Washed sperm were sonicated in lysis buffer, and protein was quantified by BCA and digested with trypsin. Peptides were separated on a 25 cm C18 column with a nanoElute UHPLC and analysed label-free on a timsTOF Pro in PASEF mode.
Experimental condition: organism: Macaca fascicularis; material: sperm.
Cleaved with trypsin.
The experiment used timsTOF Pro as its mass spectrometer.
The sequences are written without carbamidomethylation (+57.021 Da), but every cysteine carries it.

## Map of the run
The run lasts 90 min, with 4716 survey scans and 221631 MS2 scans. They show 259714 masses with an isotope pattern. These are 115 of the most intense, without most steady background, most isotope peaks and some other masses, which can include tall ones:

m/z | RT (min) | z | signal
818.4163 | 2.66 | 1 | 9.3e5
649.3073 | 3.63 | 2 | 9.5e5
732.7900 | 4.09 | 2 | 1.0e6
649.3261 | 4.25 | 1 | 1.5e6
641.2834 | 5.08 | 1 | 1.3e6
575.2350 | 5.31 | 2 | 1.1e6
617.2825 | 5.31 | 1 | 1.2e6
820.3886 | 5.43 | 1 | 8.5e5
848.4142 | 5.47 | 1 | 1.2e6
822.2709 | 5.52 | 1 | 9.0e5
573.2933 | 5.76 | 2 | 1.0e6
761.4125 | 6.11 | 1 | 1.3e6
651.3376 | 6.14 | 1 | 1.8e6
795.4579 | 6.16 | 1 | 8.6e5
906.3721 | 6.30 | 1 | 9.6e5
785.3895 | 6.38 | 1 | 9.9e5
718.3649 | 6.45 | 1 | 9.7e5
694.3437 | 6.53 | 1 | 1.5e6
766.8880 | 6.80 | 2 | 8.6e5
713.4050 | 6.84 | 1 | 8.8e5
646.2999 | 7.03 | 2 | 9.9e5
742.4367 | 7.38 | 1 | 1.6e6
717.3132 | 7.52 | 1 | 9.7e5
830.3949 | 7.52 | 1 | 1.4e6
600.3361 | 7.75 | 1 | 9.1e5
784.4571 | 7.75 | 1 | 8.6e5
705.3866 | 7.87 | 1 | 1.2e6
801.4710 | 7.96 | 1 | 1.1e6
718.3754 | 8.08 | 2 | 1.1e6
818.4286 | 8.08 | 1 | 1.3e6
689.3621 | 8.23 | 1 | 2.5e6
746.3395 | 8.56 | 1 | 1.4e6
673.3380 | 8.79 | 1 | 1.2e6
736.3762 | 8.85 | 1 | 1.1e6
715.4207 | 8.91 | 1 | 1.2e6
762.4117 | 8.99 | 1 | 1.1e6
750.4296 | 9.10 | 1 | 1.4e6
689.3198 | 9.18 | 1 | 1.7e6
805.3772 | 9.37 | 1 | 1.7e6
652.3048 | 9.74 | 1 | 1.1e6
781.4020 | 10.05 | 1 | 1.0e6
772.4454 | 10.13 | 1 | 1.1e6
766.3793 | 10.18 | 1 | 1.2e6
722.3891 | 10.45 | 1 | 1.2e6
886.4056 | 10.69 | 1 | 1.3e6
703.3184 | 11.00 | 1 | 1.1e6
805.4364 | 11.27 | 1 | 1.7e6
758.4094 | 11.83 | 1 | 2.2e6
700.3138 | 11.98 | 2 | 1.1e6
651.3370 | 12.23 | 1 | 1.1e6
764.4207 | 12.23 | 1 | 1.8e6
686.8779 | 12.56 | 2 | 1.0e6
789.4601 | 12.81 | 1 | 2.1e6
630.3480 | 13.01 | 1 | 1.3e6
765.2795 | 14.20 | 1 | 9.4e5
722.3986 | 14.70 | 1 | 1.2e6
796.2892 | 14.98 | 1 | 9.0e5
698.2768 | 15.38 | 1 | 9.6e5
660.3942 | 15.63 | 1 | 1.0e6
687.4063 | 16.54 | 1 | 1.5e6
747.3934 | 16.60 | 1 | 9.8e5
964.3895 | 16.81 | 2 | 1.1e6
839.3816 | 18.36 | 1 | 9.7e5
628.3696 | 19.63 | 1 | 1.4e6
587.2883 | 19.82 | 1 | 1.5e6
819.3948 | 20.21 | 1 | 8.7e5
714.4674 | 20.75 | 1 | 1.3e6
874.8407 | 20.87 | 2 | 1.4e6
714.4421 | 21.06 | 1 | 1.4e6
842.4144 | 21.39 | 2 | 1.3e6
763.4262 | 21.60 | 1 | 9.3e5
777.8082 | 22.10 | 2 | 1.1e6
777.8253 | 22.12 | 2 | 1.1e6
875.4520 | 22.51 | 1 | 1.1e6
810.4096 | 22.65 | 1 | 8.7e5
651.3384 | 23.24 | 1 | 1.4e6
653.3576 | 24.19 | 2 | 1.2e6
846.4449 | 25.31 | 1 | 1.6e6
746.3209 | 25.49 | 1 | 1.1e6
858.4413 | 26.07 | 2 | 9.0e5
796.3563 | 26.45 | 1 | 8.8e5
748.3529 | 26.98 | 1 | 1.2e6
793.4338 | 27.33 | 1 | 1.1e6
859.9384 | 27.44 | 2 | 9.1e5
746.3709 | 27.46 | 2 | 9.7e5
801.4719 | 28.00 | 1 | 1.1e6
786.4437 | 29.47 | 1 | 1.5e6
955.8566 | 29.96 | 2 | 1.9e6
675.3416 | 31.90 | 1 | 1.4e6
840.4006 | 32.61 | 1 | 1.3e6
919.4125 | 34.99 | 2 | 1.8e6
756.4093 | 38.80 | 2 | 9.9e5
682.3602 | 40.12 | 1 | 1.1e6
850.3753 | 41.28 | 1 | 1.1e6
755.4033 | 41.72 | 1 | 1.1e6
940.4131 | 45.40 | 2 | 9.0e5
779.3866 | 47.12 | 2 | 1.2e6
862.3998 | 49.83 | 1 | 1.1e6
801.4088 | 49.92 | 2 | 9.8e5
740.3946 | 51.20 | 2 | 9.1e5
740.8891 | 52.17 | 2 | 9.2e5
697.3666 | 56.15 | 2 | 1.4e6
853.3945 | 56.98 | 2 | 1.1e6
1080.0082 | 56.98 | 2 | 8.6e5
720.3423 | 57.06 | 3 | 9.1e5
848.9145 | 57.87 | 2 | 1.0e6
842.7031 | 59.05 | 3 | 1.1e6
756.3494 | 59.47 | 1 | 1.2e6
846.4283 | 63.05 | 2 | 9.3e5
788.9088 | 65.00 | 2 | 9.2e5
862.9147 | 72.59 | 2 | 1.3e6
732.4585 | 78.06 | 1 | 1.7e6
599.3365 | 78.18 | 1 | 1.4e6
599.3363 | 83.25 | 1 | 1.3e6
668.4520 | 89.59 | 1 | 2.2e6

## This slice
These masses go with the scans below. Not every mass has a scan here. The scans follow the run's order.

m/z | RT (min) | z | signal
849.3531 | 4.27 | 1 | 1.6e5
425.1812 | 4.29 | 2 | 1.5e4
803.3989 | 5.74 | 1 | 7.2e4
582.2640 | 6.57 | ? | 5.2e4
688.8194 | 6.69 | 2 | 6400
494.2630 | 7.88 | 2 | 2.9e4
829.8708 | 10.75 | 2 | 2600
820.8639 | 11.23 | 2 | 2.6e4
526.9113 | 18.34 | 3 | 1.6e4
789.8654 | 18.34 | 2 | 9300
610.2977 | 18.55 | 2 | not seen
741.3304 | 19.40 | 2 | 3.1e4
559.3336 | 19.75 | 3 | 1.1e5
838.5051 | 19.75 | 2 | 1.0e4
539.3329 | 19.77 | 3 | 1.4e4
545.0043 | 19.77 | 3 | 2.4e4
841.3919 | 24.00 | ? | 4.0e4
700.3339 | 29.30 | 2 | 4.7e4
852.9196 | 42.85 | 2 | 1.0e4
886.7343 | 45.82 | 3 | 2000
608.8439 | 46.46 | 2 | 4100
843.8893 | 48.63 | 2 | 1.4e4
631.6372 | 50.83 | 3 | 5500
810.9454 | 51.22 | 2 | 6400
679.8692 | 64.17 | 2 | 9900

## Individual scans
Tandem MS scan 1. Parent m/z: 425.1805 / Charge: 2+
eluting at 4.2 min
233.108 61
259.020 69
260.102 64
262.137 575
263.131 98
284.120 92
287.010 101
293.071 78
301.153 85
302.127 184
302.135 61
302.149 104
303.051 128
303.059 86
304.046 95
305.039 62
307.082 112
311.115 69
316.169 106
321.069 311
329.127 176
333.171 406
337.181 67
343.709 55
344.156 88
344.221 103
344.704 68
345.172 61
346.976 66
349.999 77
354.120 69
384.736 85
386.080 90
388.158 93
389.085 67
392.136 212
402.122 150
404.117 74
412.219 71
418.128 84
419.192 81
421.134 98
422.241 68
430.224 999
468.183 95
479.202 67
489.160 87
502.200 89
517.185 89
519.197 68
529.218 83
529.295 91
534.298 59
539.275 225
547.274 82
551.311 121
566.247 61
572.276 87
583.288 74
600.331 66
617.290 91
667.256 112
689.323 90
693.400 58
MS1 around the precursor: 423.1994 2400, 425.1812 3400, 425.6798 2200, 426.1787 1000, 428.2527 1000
What it could be:
* CCVPADK (fairly confident, 95%)
Ion assignments:
* 260.102 = internal CV
* 262.137 = y_2
* 284.120 = internal PAD
* 293.071 = a_2
* 303.059 = b_2-H2O
* 321.069 = b_2
* 333.171 = y_3
* 345.172 = y_6++
* 392.136 = a_3
* 402.122 = b_3-H2O
* 412.219 = y_4-H2O
* 430.224 = y_4
* 517.185 = b_4
* 529.295 = y_5
* 689.323 = y_6

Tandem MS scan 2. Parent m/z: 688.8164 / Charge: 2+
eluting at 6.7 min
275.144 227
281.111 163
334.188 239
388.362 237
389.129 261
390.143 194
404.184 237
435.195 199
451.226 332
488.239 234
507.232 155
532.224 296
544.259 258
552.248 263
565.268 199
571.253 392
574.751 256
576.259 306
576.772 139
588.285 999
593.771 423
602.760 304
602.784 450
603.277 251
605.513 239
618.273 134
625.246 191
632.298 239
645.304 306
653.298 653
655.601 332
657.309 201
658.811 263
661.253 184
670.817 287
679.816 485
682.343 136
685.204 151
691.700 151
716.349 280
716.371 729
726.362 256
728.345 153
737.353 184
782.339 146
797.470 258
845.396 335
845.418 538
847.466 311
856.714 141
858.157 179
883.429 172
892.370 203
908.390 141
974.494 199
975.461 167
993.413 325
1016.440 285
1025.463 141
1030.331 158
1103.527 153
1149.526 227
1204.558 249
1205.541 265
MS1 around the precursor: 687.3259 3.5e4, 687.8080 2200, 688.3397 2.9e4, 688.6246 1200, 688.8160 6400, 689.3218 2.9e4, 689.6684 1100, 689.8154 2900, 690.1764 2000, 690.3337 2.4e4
What it could be:
* ATTEEEKHEFR (confident, 99%)
Ion assignments:
* 451.226 = y_3
* 532.224 = b_5
* 552.248 = y_8++
* 571.253 = y_4-NH3
* 588.285 = y_4
* 593.771 = y_9-H2O++
* 602.784 = y_9++
* 653.298 = y_10++
* 661.253 = b_6
* 679.816 = p-H2O++
* 716.371 = y_5
* 845.418 = y_6
* 908.390 = b_8-H2O
* 1103.527 = y_8
* 1204.558 = y_9

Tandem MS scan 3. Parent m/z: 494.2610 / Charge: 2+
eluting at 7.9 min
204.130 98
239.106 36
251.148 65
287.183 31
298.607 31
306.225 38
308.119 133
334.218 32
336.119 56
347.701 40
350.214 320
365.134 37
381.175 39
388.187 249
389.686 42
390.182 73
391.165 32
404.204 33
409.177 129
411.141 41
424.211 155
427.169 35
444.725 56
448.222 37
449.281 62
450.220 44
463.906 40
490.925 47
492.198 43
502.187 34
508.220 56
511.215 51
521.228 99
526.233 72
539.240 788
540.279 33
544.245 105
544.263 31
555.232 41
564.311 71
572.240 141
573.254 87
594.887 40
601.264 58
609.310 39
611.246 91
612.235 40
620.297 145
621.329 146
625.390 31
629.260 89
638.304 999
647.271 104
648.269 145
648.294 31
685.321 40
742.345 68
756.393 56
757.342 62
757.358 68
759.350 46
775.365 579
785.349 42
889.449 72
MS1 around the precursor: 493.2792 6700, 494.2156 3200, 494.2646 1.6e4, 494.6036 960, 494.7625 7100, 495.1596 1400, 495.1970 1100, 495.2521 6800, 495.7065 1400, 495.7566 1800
What it could be:
* VIHVN(+0.98)GYGK (confident, 99%)
Ion assignments:
* 204.130 = y_2
* 251.148 = internal IH
* 350.214 = b_3
* 388.187 = y_7++
* 409.177 = internal HVN(+0.98)G
* 424.211 = y_4
* 444.725 = y_8++
* 449.281 = b_4
* 539.240 = y_5
* 564.311 = b_5
* 621.329 = b_6
* 638.304 = y_6
* 775.365 = y_7

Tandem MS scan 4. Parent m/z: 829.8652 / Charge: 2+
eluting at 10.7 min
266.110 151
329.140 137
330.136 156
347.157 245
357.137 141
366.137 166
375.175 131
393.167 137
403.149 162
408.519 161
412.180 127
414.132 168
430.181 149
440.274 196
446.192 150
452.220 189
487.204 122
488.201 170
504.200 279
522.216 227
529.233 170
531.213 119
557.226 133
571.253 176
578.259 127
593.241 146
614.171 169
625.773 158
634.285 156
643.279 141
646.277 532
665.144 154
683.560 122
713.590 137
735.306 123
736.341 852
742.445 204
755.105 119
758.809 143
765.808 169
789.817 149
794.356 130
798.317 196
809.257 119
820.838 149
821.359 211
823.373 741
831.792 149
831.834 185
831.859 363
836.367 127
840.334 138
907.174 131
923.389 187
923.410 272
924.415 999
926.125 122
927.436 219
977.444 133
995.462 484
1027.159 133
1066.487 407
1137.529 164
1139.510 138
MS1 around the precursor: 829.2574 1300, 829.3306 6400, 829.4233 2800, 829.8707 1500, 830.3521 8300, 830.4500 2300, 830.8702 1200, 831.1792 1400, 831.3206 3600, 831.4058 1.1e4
What it could be:
* GTSFEAAATSGGTASSEK (fairly confident, 90%)
Ion assignments:
* 393.167 = b_4
* 504.200 = b_5-H2O
* 522.216 = b_5
* 593.241 = b_6
* 646.277 = b_7-H2O
* 736.341 = y_8
* 821.359 = p-NH3++
* 823.373 = y_9
* 836.367 = b_9
* 923.410 = b_10
* 924.415 = y_10
* 977.444 = y_11-H2O
* 995.462 = y_11
* 1066.487 = y_12
* 1137.529 = y_13

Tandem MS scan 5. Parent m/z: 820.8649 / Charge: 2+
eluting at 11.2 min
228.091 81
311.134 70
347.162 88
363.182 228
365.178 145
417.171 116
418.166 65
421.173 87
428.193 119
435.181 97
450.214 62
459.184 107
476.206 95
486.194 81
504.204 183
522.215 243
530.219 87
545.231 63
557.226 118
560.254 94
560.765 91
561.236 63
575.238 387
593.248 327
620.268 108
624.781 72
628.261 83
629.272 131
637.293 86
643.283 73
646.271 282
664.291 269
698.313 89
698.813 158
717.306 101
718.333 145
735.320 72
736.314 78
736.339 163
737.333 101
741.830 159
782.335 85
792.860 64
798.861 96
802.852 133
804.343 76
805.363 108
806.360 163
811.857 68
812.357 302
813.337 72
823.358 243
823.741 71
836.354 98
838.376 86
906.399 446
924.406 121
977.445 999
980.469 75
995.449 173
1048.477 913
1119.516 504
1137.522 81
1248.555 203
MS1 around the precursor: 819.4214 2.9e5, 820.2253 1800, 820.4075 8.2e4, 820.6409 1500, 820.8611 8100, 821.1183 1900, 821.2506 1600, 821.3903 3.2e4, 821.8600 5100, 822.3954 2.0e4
Against scan 4, the neutral mass is about 18.00 Da lighter. Recurring here: scan 4's b_5, b_6, y_8 and y_9. Moved by the same mass: scan 4's y_10 to 906.399, y_11 to 977.445, y_12 to 1048.477, y_13 to 1119.516.
What it could be:
* GTSFEAAAT(-18.01)SGGTASSEK (leaning, 65%)
* GTSFEAAATS(-18.01)GGTASSEK (doubtful, 15%)
* GTSFEAAATSGGT(-18.01)ASSEK (doubtful, 10%)
Ion assignments (top candidate):
* 228.091 = b_3-H2O
* 363.182 = y_3
* 435.181 = internal SFEA
* 450.214 = y_4
* 504.204 = b_5-H2O
* 522.215 = b_5
* 560.254 = y_13++
* 575.238 = b_6-H2O
* 593.248 = b_6
* 624.781 = y_14++
* 646.271 = b_7-H2O
* 664.291 = b_7
* 698.313 = y_15++
* 717.306 = b_8-H2O
* 718.333 = y_8-H2O
* 735.320 = b_8
* 736.339 = y_8
* 741.830 = y_16++
* 805.363 = y_9-H2O
* 811.857 = p-H2O++
* 812.357 = p-NH3++
* 823.358 = y_9
* 906.399 = y_10
* 977.445 = y_11
* 1048.477 = y_12
* 1119.516 = y_13
* 1248.555 = y_14

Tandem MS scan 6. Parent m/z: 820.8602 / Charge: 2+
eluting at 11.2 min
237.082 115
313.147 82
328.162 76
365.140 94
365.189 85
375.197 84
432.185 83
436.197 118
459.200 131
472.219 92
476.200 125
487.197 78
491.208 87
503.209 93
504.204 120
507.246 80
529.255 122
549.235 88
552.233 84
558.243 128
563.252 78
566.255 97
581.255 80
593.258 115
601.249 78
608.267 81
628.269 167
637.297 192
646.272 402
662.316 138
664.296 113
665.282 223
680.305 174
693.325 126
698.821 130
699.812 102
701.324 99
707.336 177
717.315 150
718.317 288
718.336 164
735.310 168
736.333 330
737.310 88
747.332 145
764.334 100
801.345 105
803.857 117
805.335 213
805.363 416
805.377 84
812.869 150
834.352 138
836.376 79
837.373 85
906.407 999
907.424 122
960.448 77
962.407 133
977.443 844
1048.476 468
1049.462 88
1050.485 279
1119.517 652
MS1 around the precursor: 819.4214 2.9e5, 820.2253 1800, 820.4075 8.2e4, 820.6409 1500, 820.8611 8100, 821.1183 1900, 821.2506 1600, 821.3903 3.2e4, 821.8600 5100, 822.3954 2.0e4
What it could be:
* GTSFEAAATSGGT(-18.01)ASSEK (doubtful, 10%)
* GTSFEAAATS(-18.01)GGTASSEK (doubtful, 10%)
* GTSFEAAATSGGTAS(-18.01)SEK (doubtful, 5%)
* GTSFEAAATSGGTASS(-18.01)EK (doubtful, 5%)
* other (leaning, 70%)
Ion assignments (top candidate):
* 504.204 = b_5-H2O
* 593.258 = b_6
* 646.272 = b_7-H2O
* 664.296 = b_7
* 701.324 = y_8-NH3
* 717.315 = b_8-H2O
* 718.336 = y_8
* 805.363 = y_9
* 836.376 = b_9
* 837.373 = b_9 13C
* 906.407 = y_10
* 962.407 = b_11-H2O
* 977.443 = y_11
* 1048.476 = y_12
* 1119.517 = y_13

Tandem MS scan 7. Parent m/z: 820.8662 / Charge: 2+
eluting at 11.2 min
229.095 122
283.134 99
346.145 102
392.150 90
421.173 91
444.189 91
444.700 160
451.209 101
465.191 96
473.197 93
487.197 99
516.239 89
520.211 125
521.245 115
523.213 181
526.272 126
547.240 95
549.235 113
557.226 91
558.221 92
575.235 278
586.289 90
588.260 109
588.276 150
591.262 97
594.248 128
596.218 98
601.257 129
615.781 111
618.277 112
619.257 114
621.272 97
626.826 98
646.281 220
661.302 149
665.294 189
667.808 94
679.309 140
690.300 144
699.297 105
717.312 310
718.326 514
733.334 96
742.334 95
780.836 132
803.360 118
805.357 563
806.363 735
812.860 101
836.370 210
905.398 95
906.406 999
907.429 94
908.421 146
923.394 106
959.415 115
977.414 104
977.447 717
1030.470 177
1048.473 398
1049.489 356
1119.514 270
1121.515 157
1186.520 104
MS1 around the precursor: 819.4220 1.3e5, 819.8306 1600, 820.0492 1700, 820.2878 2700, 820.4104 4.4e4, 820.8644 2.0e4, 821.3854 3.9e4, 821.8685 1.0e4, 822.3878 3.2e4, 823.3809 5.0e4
What it could be:
* GTSFEAAATSGGT(-18.01)ASSEK (doubtful, 30%)
* other (leaning, 70%)
Ion assignments:
* 444.700 = y_10-H2O++
* 465.191 = internal TSFE
* 521.245 = y_5
* 575.235 = b_6-H2O
* 615.781 = y_14-H2O++
* 646.281 = b_7-H2O
* 661.302 = y_7
* 717.312 = b_8-H2O
* 718.326 = y_8
* 805.357 = y_9
* 836.370 = b_9
* 905.398 = b_10-H2O
* 906.406 = y_10
* 923.394 = b_10
* 959.415 = y_11-H2O
* 977.447 = y_11
* 1030.470 = y_12-H2O
* 1048.473 = y_12
* 1119.514 = y_13

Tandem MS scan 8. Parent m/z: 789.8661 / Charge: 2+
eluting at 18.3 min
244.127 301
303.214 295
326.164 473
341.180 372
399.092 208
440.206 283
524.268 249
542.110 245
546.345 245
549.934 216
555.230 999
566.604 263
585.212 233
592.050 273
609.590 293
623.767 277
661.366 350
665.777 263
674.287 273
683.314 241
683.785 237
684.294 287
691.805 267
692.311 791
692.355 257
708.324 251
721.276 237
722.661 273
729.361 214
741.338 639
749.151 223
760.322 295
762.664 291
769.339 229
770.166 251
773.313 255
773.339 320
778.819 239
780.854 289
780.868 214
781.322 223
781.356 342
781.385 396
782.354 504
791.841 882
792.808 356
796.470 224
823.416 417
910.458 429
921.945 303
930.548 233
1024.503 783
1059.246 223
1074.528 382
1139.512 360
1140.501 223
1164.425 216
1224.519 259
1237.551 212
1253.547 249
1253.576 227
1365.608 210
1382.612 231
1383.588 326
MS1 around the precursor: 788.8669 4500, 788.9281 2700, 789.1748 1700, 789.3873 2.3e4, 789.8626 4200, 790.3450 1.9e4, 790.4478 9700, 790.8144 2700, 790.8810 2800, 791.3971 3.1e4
What it could be:
* PVENDNSYDELKR (confident, 99%)
Ion assignments:
* 303.214 = y_2
* 326.164 = b_3
* 440.206 = b_4
* 555.230 = b_5
* 691.805 = y_11++
* 741.338 = y_12++
* 780.868 = p-H2O++
* 781.356 = p-NH3++
* 823.416 = y_6
* 910.458 = y_7
* 1024.503 = y_8
* 1139.512 = y_9
* 1253.576 = y_10
* 1365.608 = y_11-NH3
* 1382.612 = y_11

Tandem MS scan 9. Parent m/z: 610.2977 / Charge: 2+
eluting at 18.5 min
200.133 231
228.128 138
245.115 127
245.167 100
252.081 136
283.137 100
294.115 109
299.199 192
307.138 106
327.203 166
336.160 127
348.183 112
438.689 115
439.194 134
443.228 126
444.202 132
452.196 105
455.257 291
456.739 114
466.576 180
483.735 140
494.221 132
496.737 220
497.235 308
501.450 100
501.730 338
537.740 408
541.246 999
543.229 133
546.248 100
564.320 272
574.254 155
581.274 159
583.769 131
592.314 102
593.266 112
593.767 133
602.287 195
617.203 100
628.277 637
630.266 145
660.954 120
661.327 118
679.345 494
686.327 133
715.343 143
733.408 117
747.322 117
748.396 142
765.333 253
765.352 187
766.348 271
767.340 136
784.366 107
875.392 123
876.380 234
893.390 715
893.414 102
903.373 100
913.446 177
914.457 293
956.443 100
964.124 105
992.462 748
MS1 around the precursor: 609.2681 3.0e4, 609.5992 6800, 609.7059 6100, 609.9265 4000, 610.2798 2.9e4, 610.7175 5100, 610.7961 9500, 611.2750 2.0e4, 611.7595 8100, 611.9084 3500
What it could be:
* NIVQHSPHCK (confident, 99%)
Ion assignments:
* 228.128 = b_2
* 307.138 = y_2
* 327.203 = b_3
* 438.689 = y_7-NH3++
* 444.202 = y_3
* 455.257 = b_4
* 496.737 = y_8++
* 541.246 = y_4
* 564.320 = a_5
* 592.314 = b_5
* 628.277 = y_5
* 661.327 = b_6-H2O
* 679.345 = b_6
* 747.322 = y_6-H2O
* 765.352 = y_6
* 875.392 = y_7-H2O
* 876.380 = y_7-NH3
* 893.414 = y_7
* 913.446 = b_8
* 992.462 = y_8

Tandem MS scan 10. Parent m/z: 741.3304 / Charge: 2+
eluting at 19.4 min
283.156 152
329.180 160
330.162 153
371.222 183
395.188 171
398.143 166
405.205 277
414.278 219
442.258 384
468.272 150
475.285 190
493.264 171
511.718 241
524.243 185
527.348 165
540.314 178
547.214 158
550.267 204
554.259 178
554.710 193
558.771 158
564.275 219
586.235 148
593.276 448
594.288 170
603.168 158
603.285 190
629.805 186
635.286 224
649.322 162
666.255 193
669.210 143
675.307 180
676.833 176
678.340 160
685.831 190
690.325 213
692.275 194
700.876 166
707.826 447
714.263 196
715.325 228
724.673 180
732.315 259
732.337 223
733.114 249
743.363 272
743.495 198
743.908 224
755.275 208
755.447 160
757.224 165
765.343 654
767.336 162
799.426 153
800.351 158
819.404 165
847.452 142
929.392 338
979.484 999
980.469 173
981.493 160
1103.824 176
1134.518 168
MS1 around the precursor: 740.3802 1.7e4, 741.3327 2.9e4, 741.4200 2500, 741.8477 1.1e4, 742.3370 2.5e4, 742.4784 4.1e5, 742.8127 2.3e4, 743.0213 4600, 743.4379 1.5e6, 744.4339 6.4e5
What it could be:
* DYSHTLTCVTER (fairly confident, 90%)
Ion assignments:
* 405.205 = y_3
* 550.267 = y_9-NH3++
* 558.771 = y_9++
* 586.235 = b_5-H2O
* 675.307 = y_11-NH3++
* 732.337 = p-H2O++
* 765.343 = y_6
* 800.351 = b_7-H2O
* 979.484 = y_8

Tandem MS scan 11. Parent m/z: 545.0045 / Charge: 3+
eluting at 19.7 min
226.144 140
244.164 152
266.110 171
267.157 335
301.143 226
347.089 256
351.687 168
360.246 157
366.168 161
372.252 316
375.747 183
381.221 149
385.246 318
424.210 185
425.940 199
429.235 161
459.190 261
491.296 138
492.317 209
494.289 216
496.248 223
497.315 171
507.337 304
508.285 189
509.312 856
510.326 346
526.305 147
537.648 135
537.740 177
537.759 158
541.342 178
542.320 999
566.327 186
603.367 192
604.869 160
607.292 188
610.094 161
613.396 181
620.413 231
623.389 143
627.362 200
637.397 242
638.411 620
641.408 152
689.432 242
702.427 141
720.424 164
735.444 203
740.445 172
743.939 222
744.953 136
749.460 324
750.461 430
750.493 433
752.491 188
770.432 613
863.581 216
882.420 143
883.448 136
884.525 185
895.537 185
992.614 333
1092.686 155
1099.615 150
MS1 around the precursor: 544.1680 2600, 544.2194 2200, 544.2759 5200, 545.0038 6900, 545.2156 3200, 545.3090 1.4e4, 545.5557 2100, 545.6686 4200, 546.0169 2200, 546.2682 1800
What it could be:
* KQTALVELLKHKPK (confident, 99%)
Ion assignments:
* 244.164 = y_2
* 372.252 = y_3
* 375.747 = y_6++
* 425.940 = y_11+++
* 429.235 = b_4
* 507.337 = internal LKHK
* 509.312 = y_4
* 542.320 = b_5
* 613.396 = a_6
* 623.389 = b_6-H2O
* 637.397 = y_5
* 638.411 = y_11++
* 641.408 = b_6
* 735.444 = b_13-NH3++
* 743.939 = b_13++
* 750.493 = y_6
* 770.432 = b_7
* 863.581 = y_7
* 992.614 = y_8

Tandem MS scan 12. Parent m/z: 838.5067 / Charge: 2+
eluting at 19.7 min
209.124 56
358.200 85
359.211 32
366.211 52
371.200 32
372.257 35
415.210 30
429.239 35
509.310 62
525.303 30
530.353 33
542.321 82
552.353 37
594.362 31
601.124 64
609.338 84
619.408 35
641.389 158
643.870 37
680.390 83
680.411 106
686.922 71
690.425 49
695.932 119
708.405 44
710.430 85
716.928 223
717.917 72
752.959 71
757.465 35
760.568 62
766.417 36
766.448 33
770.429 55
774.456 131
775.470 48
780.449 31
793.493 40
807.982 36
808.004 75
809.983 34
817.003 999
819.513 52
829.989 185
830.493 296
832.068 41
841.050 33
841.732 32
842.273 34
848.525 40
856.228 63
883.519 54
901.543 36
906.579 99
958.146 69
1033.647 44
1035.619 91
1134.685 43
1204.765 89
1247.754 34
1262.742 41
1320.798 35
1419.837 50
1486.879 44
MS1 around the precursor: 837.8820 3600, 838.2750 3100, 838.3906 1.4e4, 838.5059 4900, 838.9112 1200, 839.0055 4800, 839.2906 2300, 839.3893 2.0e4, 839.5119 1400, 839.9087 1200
Relative to scan 11, this peptide measures about 43.01 Da heavier. Shared peaks include that scan's b_4, b_5, b_7, y_3 and y_4. Moved by the same mass: scan 11's y_5 to 680.411, y_6 to 793.493, y_7 to 906.579, y_8 to 1035.619.
What it could be:
* KQTALVELLK(+43.01)HKPK (fairly confident, 90%)
Ion assignments:
* 358.200 = b_3
* 372.257 = y_3
* 429.239 = b_4
* 509.310 = y_4
* 525.303 = b_5-NH3
* 542.321 = b_5
* 641.389 = b_6
* 643.870 = b_11-H2O++
* 680.411 = y_5
* 708.405 = b_12-NH3++
* 710.430 = y_12++
* 716.928 = b_12++
* 770.429 = b_7
* 774.456 = y_13++
* 793.493 = y_6
* 829.989 = p-NH3++
* 830.493 = p-NH3++ 13C
* 883.519 = b_8
* 906.579 = y_7
* 1035.619 = y_8
* 1134.685 = y_9
* 1247.754 = y_10
* 1419.837 = y_12

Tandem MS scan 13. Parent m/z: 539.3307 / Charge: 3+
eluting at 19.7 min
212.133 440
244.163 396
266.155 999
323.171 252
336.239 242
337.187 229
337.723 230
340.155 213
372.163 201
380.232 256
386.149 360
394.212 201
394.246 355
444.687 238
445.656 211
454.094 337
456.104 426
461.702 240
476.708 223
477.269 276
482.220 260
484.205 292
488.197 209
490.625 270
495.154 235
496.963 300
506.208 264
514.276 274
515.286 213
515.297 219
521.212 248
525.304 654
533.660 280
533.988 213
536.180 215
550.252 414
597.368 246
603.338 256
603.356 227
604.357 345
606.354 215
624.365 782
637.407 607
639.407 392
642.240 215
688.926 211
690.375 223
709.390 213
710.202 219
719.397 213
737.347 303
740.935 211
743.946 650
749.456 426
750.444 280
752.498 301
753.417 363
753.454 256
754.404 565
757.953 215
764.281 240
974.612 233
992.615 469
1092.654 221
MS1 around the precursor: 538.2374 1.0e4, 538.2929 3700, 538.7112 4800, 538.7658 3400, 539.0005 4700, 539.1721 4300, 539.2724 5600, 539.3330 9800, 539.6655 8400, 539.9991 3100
What it could be:
* KQ(-17.03)TALVELLKHKPK (tentative, 40%)
* other (tentative, 60%)
Ion assignments:
* 244.163 = y_2
* 323.171 = b_3-H2O
* 606.354 = b_6-H2O
* 624.365 = b_6
* 637.407 = y_5
* 688.926 = y_12++
* 974.612 = y_8-H2O
* 992.615 = y_8

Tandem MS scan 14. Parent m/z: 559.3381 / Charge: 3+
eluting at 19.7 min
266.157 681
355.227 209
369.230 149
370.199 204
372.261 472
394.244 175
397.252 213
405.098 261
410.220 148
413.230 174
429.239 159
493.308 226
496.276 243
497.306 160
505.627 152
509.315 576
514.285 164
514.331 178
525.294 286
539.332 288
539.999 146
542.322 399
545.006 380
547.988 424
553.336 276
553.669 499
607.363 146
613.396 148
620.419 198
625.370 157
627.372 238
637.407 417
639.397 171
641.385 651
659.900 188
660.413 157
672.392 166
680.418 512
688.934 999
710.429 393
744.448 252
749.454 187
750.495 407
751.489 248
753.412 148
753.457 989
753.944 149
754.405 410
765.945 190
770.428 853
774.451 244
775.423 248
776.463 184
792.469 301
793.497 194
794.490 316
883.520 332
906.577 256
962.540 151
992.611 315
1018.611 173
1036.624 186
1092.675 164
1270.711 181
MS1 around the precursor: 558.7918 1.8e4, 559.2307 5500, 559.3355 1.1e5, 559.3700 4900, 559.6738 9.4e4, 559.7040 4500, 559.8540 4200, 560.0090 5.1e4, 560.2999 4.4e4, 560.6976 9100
Same neutral mass as scan 12, at another charge and at about the same time. Shared peaks include that scan's b_8, y_3, y_4, y_5, y_6, y_7, y_12++ and y_13++.
What it could be:
* KQTALVELLK(+43.01)HKPK (fairly confident, 90%)
Ion assignments:
* 355.227 = y_3-NH3
* 372.261 = y_3
* 397.252 = y_6++
* 429.239 = b_4
* 509.315 = y_4
* 514.331 = a_5
* 525.294 = b_5-NH3
* 542.322 = b_5
* 553.336 = p-H2O+++
* 553.669 = p-NH3+++
* 613.396 = a_6
* 641.385 = b_6
* 659.900 = y_11++
* 680.418 = y_5
* 710.429 = y_12++
* 753.412 = b_7-NH3
* 765.945 = y_13-NH3++
* 770.428 = b_7
* 774.451 = y_13++
* 776.463 = y_6-NH3
* 793.497 = y_6
* 883.520 = b_8
* 906.577 = y_7
* 1018.611 = y_8-NH3

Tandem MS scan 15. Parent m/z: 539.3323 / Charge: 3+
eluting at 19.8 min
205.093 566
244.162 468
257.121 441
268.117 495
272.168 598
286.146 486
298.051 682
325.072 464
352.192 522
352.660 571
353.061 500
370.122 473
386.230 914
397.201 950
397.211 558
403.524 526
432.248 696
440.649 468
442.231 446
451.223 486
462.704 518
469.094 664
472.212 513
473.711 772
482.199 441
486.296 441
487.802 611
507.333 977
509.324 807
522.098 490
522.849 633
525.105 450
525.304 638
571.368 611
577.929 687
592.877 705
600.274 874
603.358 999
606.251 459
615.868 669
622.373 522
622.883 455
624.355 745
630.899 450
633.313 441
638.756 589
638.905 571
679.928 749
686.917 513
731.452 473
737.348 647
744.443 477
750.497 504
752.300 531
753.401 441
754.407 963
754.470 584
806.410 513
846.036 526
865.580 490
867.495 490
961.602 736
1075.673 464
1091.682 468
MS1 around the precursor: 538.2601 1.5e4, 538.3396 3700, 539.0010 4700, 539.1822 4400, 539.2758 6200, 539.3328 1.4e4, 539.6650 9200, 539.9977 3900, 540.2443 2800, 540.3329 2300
What it could be: unidentified

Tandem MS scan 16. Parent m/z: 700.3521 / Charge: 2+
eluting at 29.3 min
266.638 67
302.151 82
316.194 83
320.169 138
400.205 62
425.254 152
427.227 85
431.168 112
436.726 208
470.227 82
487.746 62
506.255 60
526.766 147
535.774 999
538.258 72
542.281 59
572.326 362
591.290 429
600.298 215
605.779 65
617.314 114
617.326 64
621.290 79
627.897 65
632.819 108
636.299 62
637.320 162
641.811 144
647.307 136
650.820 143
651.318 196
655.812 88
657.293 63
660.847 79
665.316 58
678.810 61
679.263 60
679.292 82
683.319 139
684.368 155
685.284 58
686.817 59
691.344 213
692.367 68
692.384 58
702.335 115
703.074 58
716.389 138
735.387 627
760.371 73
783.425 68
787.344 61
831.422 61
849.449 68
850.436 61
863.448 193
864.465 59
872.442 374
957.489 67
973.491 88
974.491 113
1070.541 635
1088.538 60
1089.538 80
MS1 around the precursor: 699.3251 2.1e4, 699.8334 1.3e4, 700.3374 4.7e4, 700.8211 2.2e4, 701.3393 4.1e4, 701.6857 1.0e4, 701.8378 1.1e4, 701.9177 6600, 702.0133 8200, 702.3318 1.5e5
What it could be:
* VTEPTHYFIHR (confident, 99%)
Ion assignments:
* 425.254 = y_3
* 436.726 = y_6++
* 526.766 = y_8-H2O++
* 535.774 = y_8++
* 572.326 = y_4
* 591.290 = y_9-H2O++
* 600.298 = y_9++
* 641.811 = y_10-H2O++
* 647.307 = b_6-H2O
* 650.820 = y_10++
* 651.318 = y_10++ 13C
* 665.316 = b_6
* 691.344 = p-H2O++
* 735.387 = y_5
* 872.442 = y_6
* 973.491 = y_7
* 1070.541 = y_8
* 1088.538 = b_9
* 1089.538 = b_9 13C

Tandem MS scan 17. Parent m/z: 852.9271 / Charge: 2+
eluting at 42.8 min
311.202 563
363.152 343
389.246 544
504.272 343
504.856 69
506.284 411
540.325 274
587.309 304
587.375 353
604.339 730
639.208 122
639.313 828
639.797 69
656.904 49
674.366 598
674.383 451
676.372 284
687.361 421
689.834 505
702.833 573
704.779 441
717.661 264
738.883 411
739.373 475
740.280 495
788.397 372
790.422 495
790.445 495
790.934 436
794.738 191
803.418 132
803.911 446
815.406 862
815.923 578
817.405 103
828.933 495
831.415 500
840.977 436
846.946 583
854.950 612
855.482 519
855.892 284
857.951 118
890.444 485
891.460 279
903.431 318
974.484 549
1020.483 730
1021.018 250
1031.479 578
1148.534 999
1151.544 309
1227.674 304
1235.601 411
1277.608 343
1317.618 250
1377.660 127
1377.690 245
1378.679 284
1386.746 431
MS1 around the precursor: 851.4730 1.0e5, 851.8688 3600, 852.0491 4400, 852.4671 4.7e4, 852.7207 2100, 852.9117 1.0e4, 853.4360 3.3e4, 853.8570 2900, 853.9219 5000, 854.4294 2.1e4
What it could be:
* VEVTKEESEAVDTLR (confident, 99%)
Ion assignments:
* 389.246 = y_3
* 504.272 = y_4
* 674.383 = y_6
* 738.883 = y_13++
* 803.418 = y_7
* 815.406 = b_7
* 890.444 = y_8
* 1031.479 = b_9
* 1148.534 = y_10
* 1377.690 = y_12

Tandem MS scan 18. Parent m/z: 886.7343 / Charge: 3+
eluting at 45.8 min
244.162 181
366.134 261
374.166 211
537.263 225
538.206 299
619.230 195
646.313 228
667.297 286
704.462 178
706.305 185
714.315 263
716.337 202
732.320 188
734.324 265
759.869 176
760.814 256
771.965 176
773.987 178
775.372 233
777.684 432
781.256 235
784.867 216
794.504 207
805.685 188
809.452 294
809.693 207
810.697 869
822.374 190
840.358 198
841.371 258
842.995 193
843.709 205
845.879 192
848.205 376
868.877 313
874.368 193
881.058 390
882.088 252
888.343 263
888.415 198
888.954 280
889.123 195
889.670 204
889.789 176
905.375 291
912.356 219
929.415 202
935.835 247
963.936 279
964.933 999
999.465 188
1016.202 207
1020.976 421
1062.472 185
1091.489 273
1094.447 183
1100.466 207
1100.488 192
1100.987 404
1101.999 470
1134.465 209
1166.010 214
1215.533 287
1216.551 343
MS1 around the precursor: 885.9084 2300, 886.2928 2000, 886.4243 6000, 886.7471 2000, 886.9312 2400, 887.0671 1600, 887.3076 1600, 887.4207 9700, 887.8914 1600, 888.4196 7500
What it could be:
* DLTECLETEHSNHIEALENFEK (fairly confident, 90%)
Ion assignments:
* 537.263 = y_4
* 619.230 = b_5
* 714.315 = b_6-H2O
* 732.320 = b_6
* 775.372 = y_13-H2O++
* 810.697 = y_20+++
* 840.358 = b_14++
* 881.058 = p-NH3+++
* 963.936 = y_16++
* 1091.489 = y_18-H2O++
* 1100.488 = y_18++
* 1100.987 = y_18++ 13C
* 1215.533 = y_20++

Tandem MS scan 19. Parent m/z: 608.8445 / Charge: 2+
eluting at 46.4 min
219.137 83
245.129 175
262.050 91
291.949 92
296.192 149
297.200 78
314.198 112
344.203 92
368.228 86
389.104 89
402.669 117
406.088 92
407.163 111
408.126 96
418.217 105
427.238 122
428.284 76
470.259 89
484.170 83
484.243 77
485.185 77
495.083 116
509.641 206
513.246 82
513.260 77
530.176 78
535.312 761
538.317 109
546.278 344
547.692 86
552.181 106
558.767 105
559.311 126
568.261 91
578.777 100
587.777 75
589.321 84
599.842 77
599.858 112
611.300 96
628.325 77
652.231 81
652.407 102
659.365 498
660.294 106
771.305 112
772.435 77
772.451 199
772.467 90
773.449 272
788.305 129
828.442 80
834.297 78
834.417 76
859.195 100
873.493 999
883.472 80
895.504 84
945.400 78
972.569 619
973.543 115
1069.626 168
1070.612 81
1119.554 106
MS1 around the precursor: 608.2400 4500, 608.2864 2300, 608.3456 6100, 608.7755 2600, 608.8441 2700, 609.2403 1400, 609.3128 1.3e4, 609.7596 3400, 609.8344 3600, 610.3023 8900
What it could be:
* FPVTILQN(+0.98)GVK (fairly confident, 90%)
* FPVTILQ(+0.98)NGVK (doubtful, 10%)
Ion assignments (top candidate):
* 245.129 = b_2
* 344.203 = b_3
* 427.238 = b_4-H2O
* 470.259 = internal ILQN(+0.98)
* 535.312 = y_10++
* 546.278 = y_5
* 599.842 = p-H2O++
* 659.365 = y_6
* 772.451 = y_7
* 873.493 = y_8
* 972.569 = y_9
* 1069.626 = y_10

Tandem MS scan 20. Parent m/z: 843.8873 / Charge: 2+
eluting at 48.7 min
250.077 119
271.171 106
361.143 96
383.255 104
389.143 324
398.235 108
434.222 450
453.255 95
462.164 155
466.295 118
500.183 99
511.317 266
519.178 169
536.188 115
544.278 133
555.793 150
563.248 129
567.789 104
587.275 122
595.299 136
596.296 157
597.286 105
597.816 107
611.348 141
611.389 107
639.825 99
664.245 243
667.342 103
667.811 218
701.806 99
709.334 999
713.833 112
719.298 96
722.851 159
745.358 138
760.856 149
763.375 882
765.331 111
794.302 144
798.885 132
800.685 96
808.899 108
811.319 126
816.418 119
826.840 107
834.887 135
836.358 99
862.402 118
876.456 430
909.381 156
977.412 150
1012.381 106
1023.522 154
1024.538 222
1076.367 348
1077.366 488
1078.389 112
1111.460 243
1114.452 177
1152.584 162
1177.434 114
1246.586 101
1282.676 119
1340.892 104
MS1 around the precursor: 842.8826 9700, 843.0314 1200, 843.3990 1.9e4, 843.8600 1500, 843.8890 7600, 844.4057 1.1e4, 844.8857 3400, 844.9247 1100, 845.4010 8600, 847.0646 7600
What it could be:
* ENYEQFLSLEEGTK (fairly confident, 90%)
Ion assignments:
* 389.143 = b_3-H2O
* 434.222 = y_4
* 536.188 = b_4
* 567.789 = y_10-NH3++
* 664.245 = b_5
* 713.833 = y_12-NH3++
* 745.358 = y_7-H2O
* 763.375 = y_7
* 794.302 = b_6-NH3
* 811.319 = b_6
* 834.887 = p-H2O++
* 876.456 = y_8
* 1023.522 = y_9

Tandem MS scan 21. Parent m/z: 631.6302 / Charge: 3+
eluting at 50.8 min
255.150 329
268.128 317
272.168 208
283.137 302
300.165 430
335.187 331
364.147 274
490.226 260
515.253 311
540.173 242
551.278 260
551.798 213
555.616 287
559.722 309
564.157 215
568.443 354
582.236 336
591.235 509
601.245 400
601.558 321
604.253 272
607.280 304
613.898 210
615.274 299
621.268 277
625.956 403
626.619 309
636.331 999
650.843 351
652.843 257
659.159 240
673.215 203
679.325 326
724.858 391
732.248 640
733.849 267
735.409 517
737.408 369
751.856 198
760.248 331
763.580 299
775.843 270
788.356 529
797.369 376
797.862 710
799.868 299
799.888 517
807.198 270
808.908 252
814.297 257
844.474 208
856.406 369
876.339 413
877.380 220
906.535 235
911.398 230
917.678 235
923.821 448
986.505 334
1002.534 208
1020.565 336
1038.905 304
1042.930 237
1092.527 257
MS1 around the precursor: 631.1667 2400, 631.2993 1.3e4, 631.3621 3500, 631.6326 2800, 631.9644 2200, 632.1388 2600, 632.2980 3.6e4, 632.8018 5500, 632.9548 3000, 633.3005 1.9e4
What it could be: no peptide assigned

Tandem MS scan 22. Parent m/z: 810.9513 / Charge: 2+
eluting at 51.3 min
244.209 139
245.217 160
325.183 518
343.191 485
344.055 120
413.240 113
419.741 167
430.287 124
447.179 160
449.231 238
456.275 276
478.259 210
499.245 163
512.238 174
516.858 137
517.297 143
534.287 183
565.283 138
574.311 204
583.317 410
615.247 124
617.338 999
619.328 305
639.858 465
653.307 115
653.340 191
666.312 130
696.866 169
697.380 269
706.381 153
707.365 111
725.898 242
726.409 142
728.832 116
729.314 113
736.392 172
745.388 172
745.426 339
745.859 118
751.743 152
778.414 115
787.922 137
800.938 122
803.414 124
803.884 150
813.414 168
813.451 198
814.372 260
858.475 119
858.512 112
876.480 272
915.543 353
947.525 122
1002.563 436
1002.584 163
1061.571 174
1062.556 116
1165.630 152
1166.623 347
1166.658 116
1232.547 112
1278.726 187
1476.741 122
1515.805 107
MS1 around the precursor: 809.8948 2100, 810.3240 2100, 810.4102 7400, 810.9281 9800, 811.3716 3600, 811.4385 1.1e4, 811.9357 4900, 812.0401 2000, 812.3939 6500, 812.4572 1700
What it could be:
* GITALYSGLKPTMIR (confident, 99%)
Ion assignments:
* 325.183 = b_4-H2O
* 343.191 = b_4
* 456.275 = b_5
* 574.311 = y_10-H2O++
* 583.317 = y_10++
* 617.338 = y_5
* 619.328 = b_6
* 639.858 = y_11++
* 706.381 = b_7
* 725.898 = y_13++
* 745.388 = b_8-H2O
* 745.426 = y_6
* 858.475 = b_9-H2O
* 858.512 = y_7
* 876.480 = b_9
* 915.543 = y_8
* 1002.584 = y_9
* 1165.630 = y_10
* 1278.726 = y_11

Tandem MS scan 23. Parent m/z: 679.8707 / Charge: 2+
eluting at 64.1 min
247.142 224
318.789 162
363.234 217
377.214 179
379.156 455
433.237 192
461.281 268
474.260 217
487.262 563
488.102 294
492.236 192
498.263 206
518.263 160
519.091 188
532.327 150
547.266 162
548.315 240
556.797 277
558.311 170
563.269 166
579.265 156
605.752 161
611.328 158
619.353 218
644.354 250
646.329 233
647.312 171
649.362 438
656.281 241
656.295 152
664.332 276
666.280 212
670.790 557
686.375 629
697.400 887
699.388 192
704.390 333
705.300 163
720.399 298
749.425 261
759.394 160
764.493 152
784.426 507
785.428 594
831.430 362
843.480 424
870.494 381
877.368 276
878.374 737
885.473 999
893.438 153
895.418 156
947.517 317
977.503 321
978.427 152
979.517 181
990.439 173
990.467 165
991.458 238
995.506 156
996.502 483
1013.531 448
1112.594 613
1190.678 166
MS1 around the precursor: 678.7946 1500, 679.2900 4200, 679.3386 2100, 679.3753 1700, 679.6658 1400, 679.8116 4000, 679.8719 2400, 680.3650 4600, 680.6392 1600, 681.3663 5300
What it could be:
* FVVQTSPIHLAF (confident, 99%)
Ion assignments:
* 247.142 = b_2
* 461.281 = internal PIHL
* 487.262 = y_4
* 498.263 = y_9-H2O++
* 556.797 = y_10++
* 697.400 = y_6
* 759.394 = b_7
* 784.426 = y_7
* 885.473 = y_8
* 996.502 = y_9-NH3
* 1013.531 = y_9
* 1112.594 = y_10

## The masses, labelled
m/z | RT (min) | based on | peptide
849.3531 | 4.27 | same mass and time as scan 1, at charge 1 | CCVPADK
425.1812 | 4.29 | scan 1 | CCVPADK
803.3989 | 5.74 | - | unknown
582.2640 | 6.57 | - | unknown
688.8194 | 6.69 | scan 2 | ATTEEEKHEFR
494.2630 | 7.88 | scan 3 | VIHVN(+0.98)GYGK
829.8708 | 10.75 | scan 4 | GTSFEAAATSGGTASSEK
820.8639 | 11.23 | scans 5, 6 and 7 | GTSFEAAAT(-18.01)SGGTASSEK (site uncertain)
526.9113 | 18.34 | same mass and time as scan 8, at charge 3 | PVENDNSYDELKR
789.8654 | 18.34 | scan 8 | PVENDNSYDELKR
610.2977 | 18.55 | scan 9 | NIVQHSPHCK
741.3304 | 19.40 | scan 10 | DYSHTLTCVTER
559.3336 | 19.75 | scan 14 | KQTALVELLK(+43.01)HKPK
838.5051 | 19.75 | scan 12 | KQTALVELLK(+43.01)HKPK
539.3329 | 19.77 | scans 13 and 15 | KQ(-17.03)TALVELLKHKPK (only a guess)
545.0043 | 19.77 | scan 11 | KQTALVELLKHKPK
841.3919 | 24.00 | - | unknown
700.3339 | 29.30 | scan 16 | VTEPTHYFIHR
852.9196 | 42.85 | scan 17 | VEVTKEESEAVDTLR
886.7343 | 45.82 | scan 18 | DLTECLETEHSNHIEALENFEK
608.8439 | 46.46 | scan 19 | FPVTILQN(+0.98)GVK (site uncertain)
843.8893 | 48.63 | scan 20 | ENYEQFLSLEEGTK
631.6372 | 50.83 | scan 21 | unknown
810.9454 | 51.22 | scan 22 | GITALYSGLKPTMIR
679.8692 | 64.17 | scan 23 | FVVQTSPIHLAF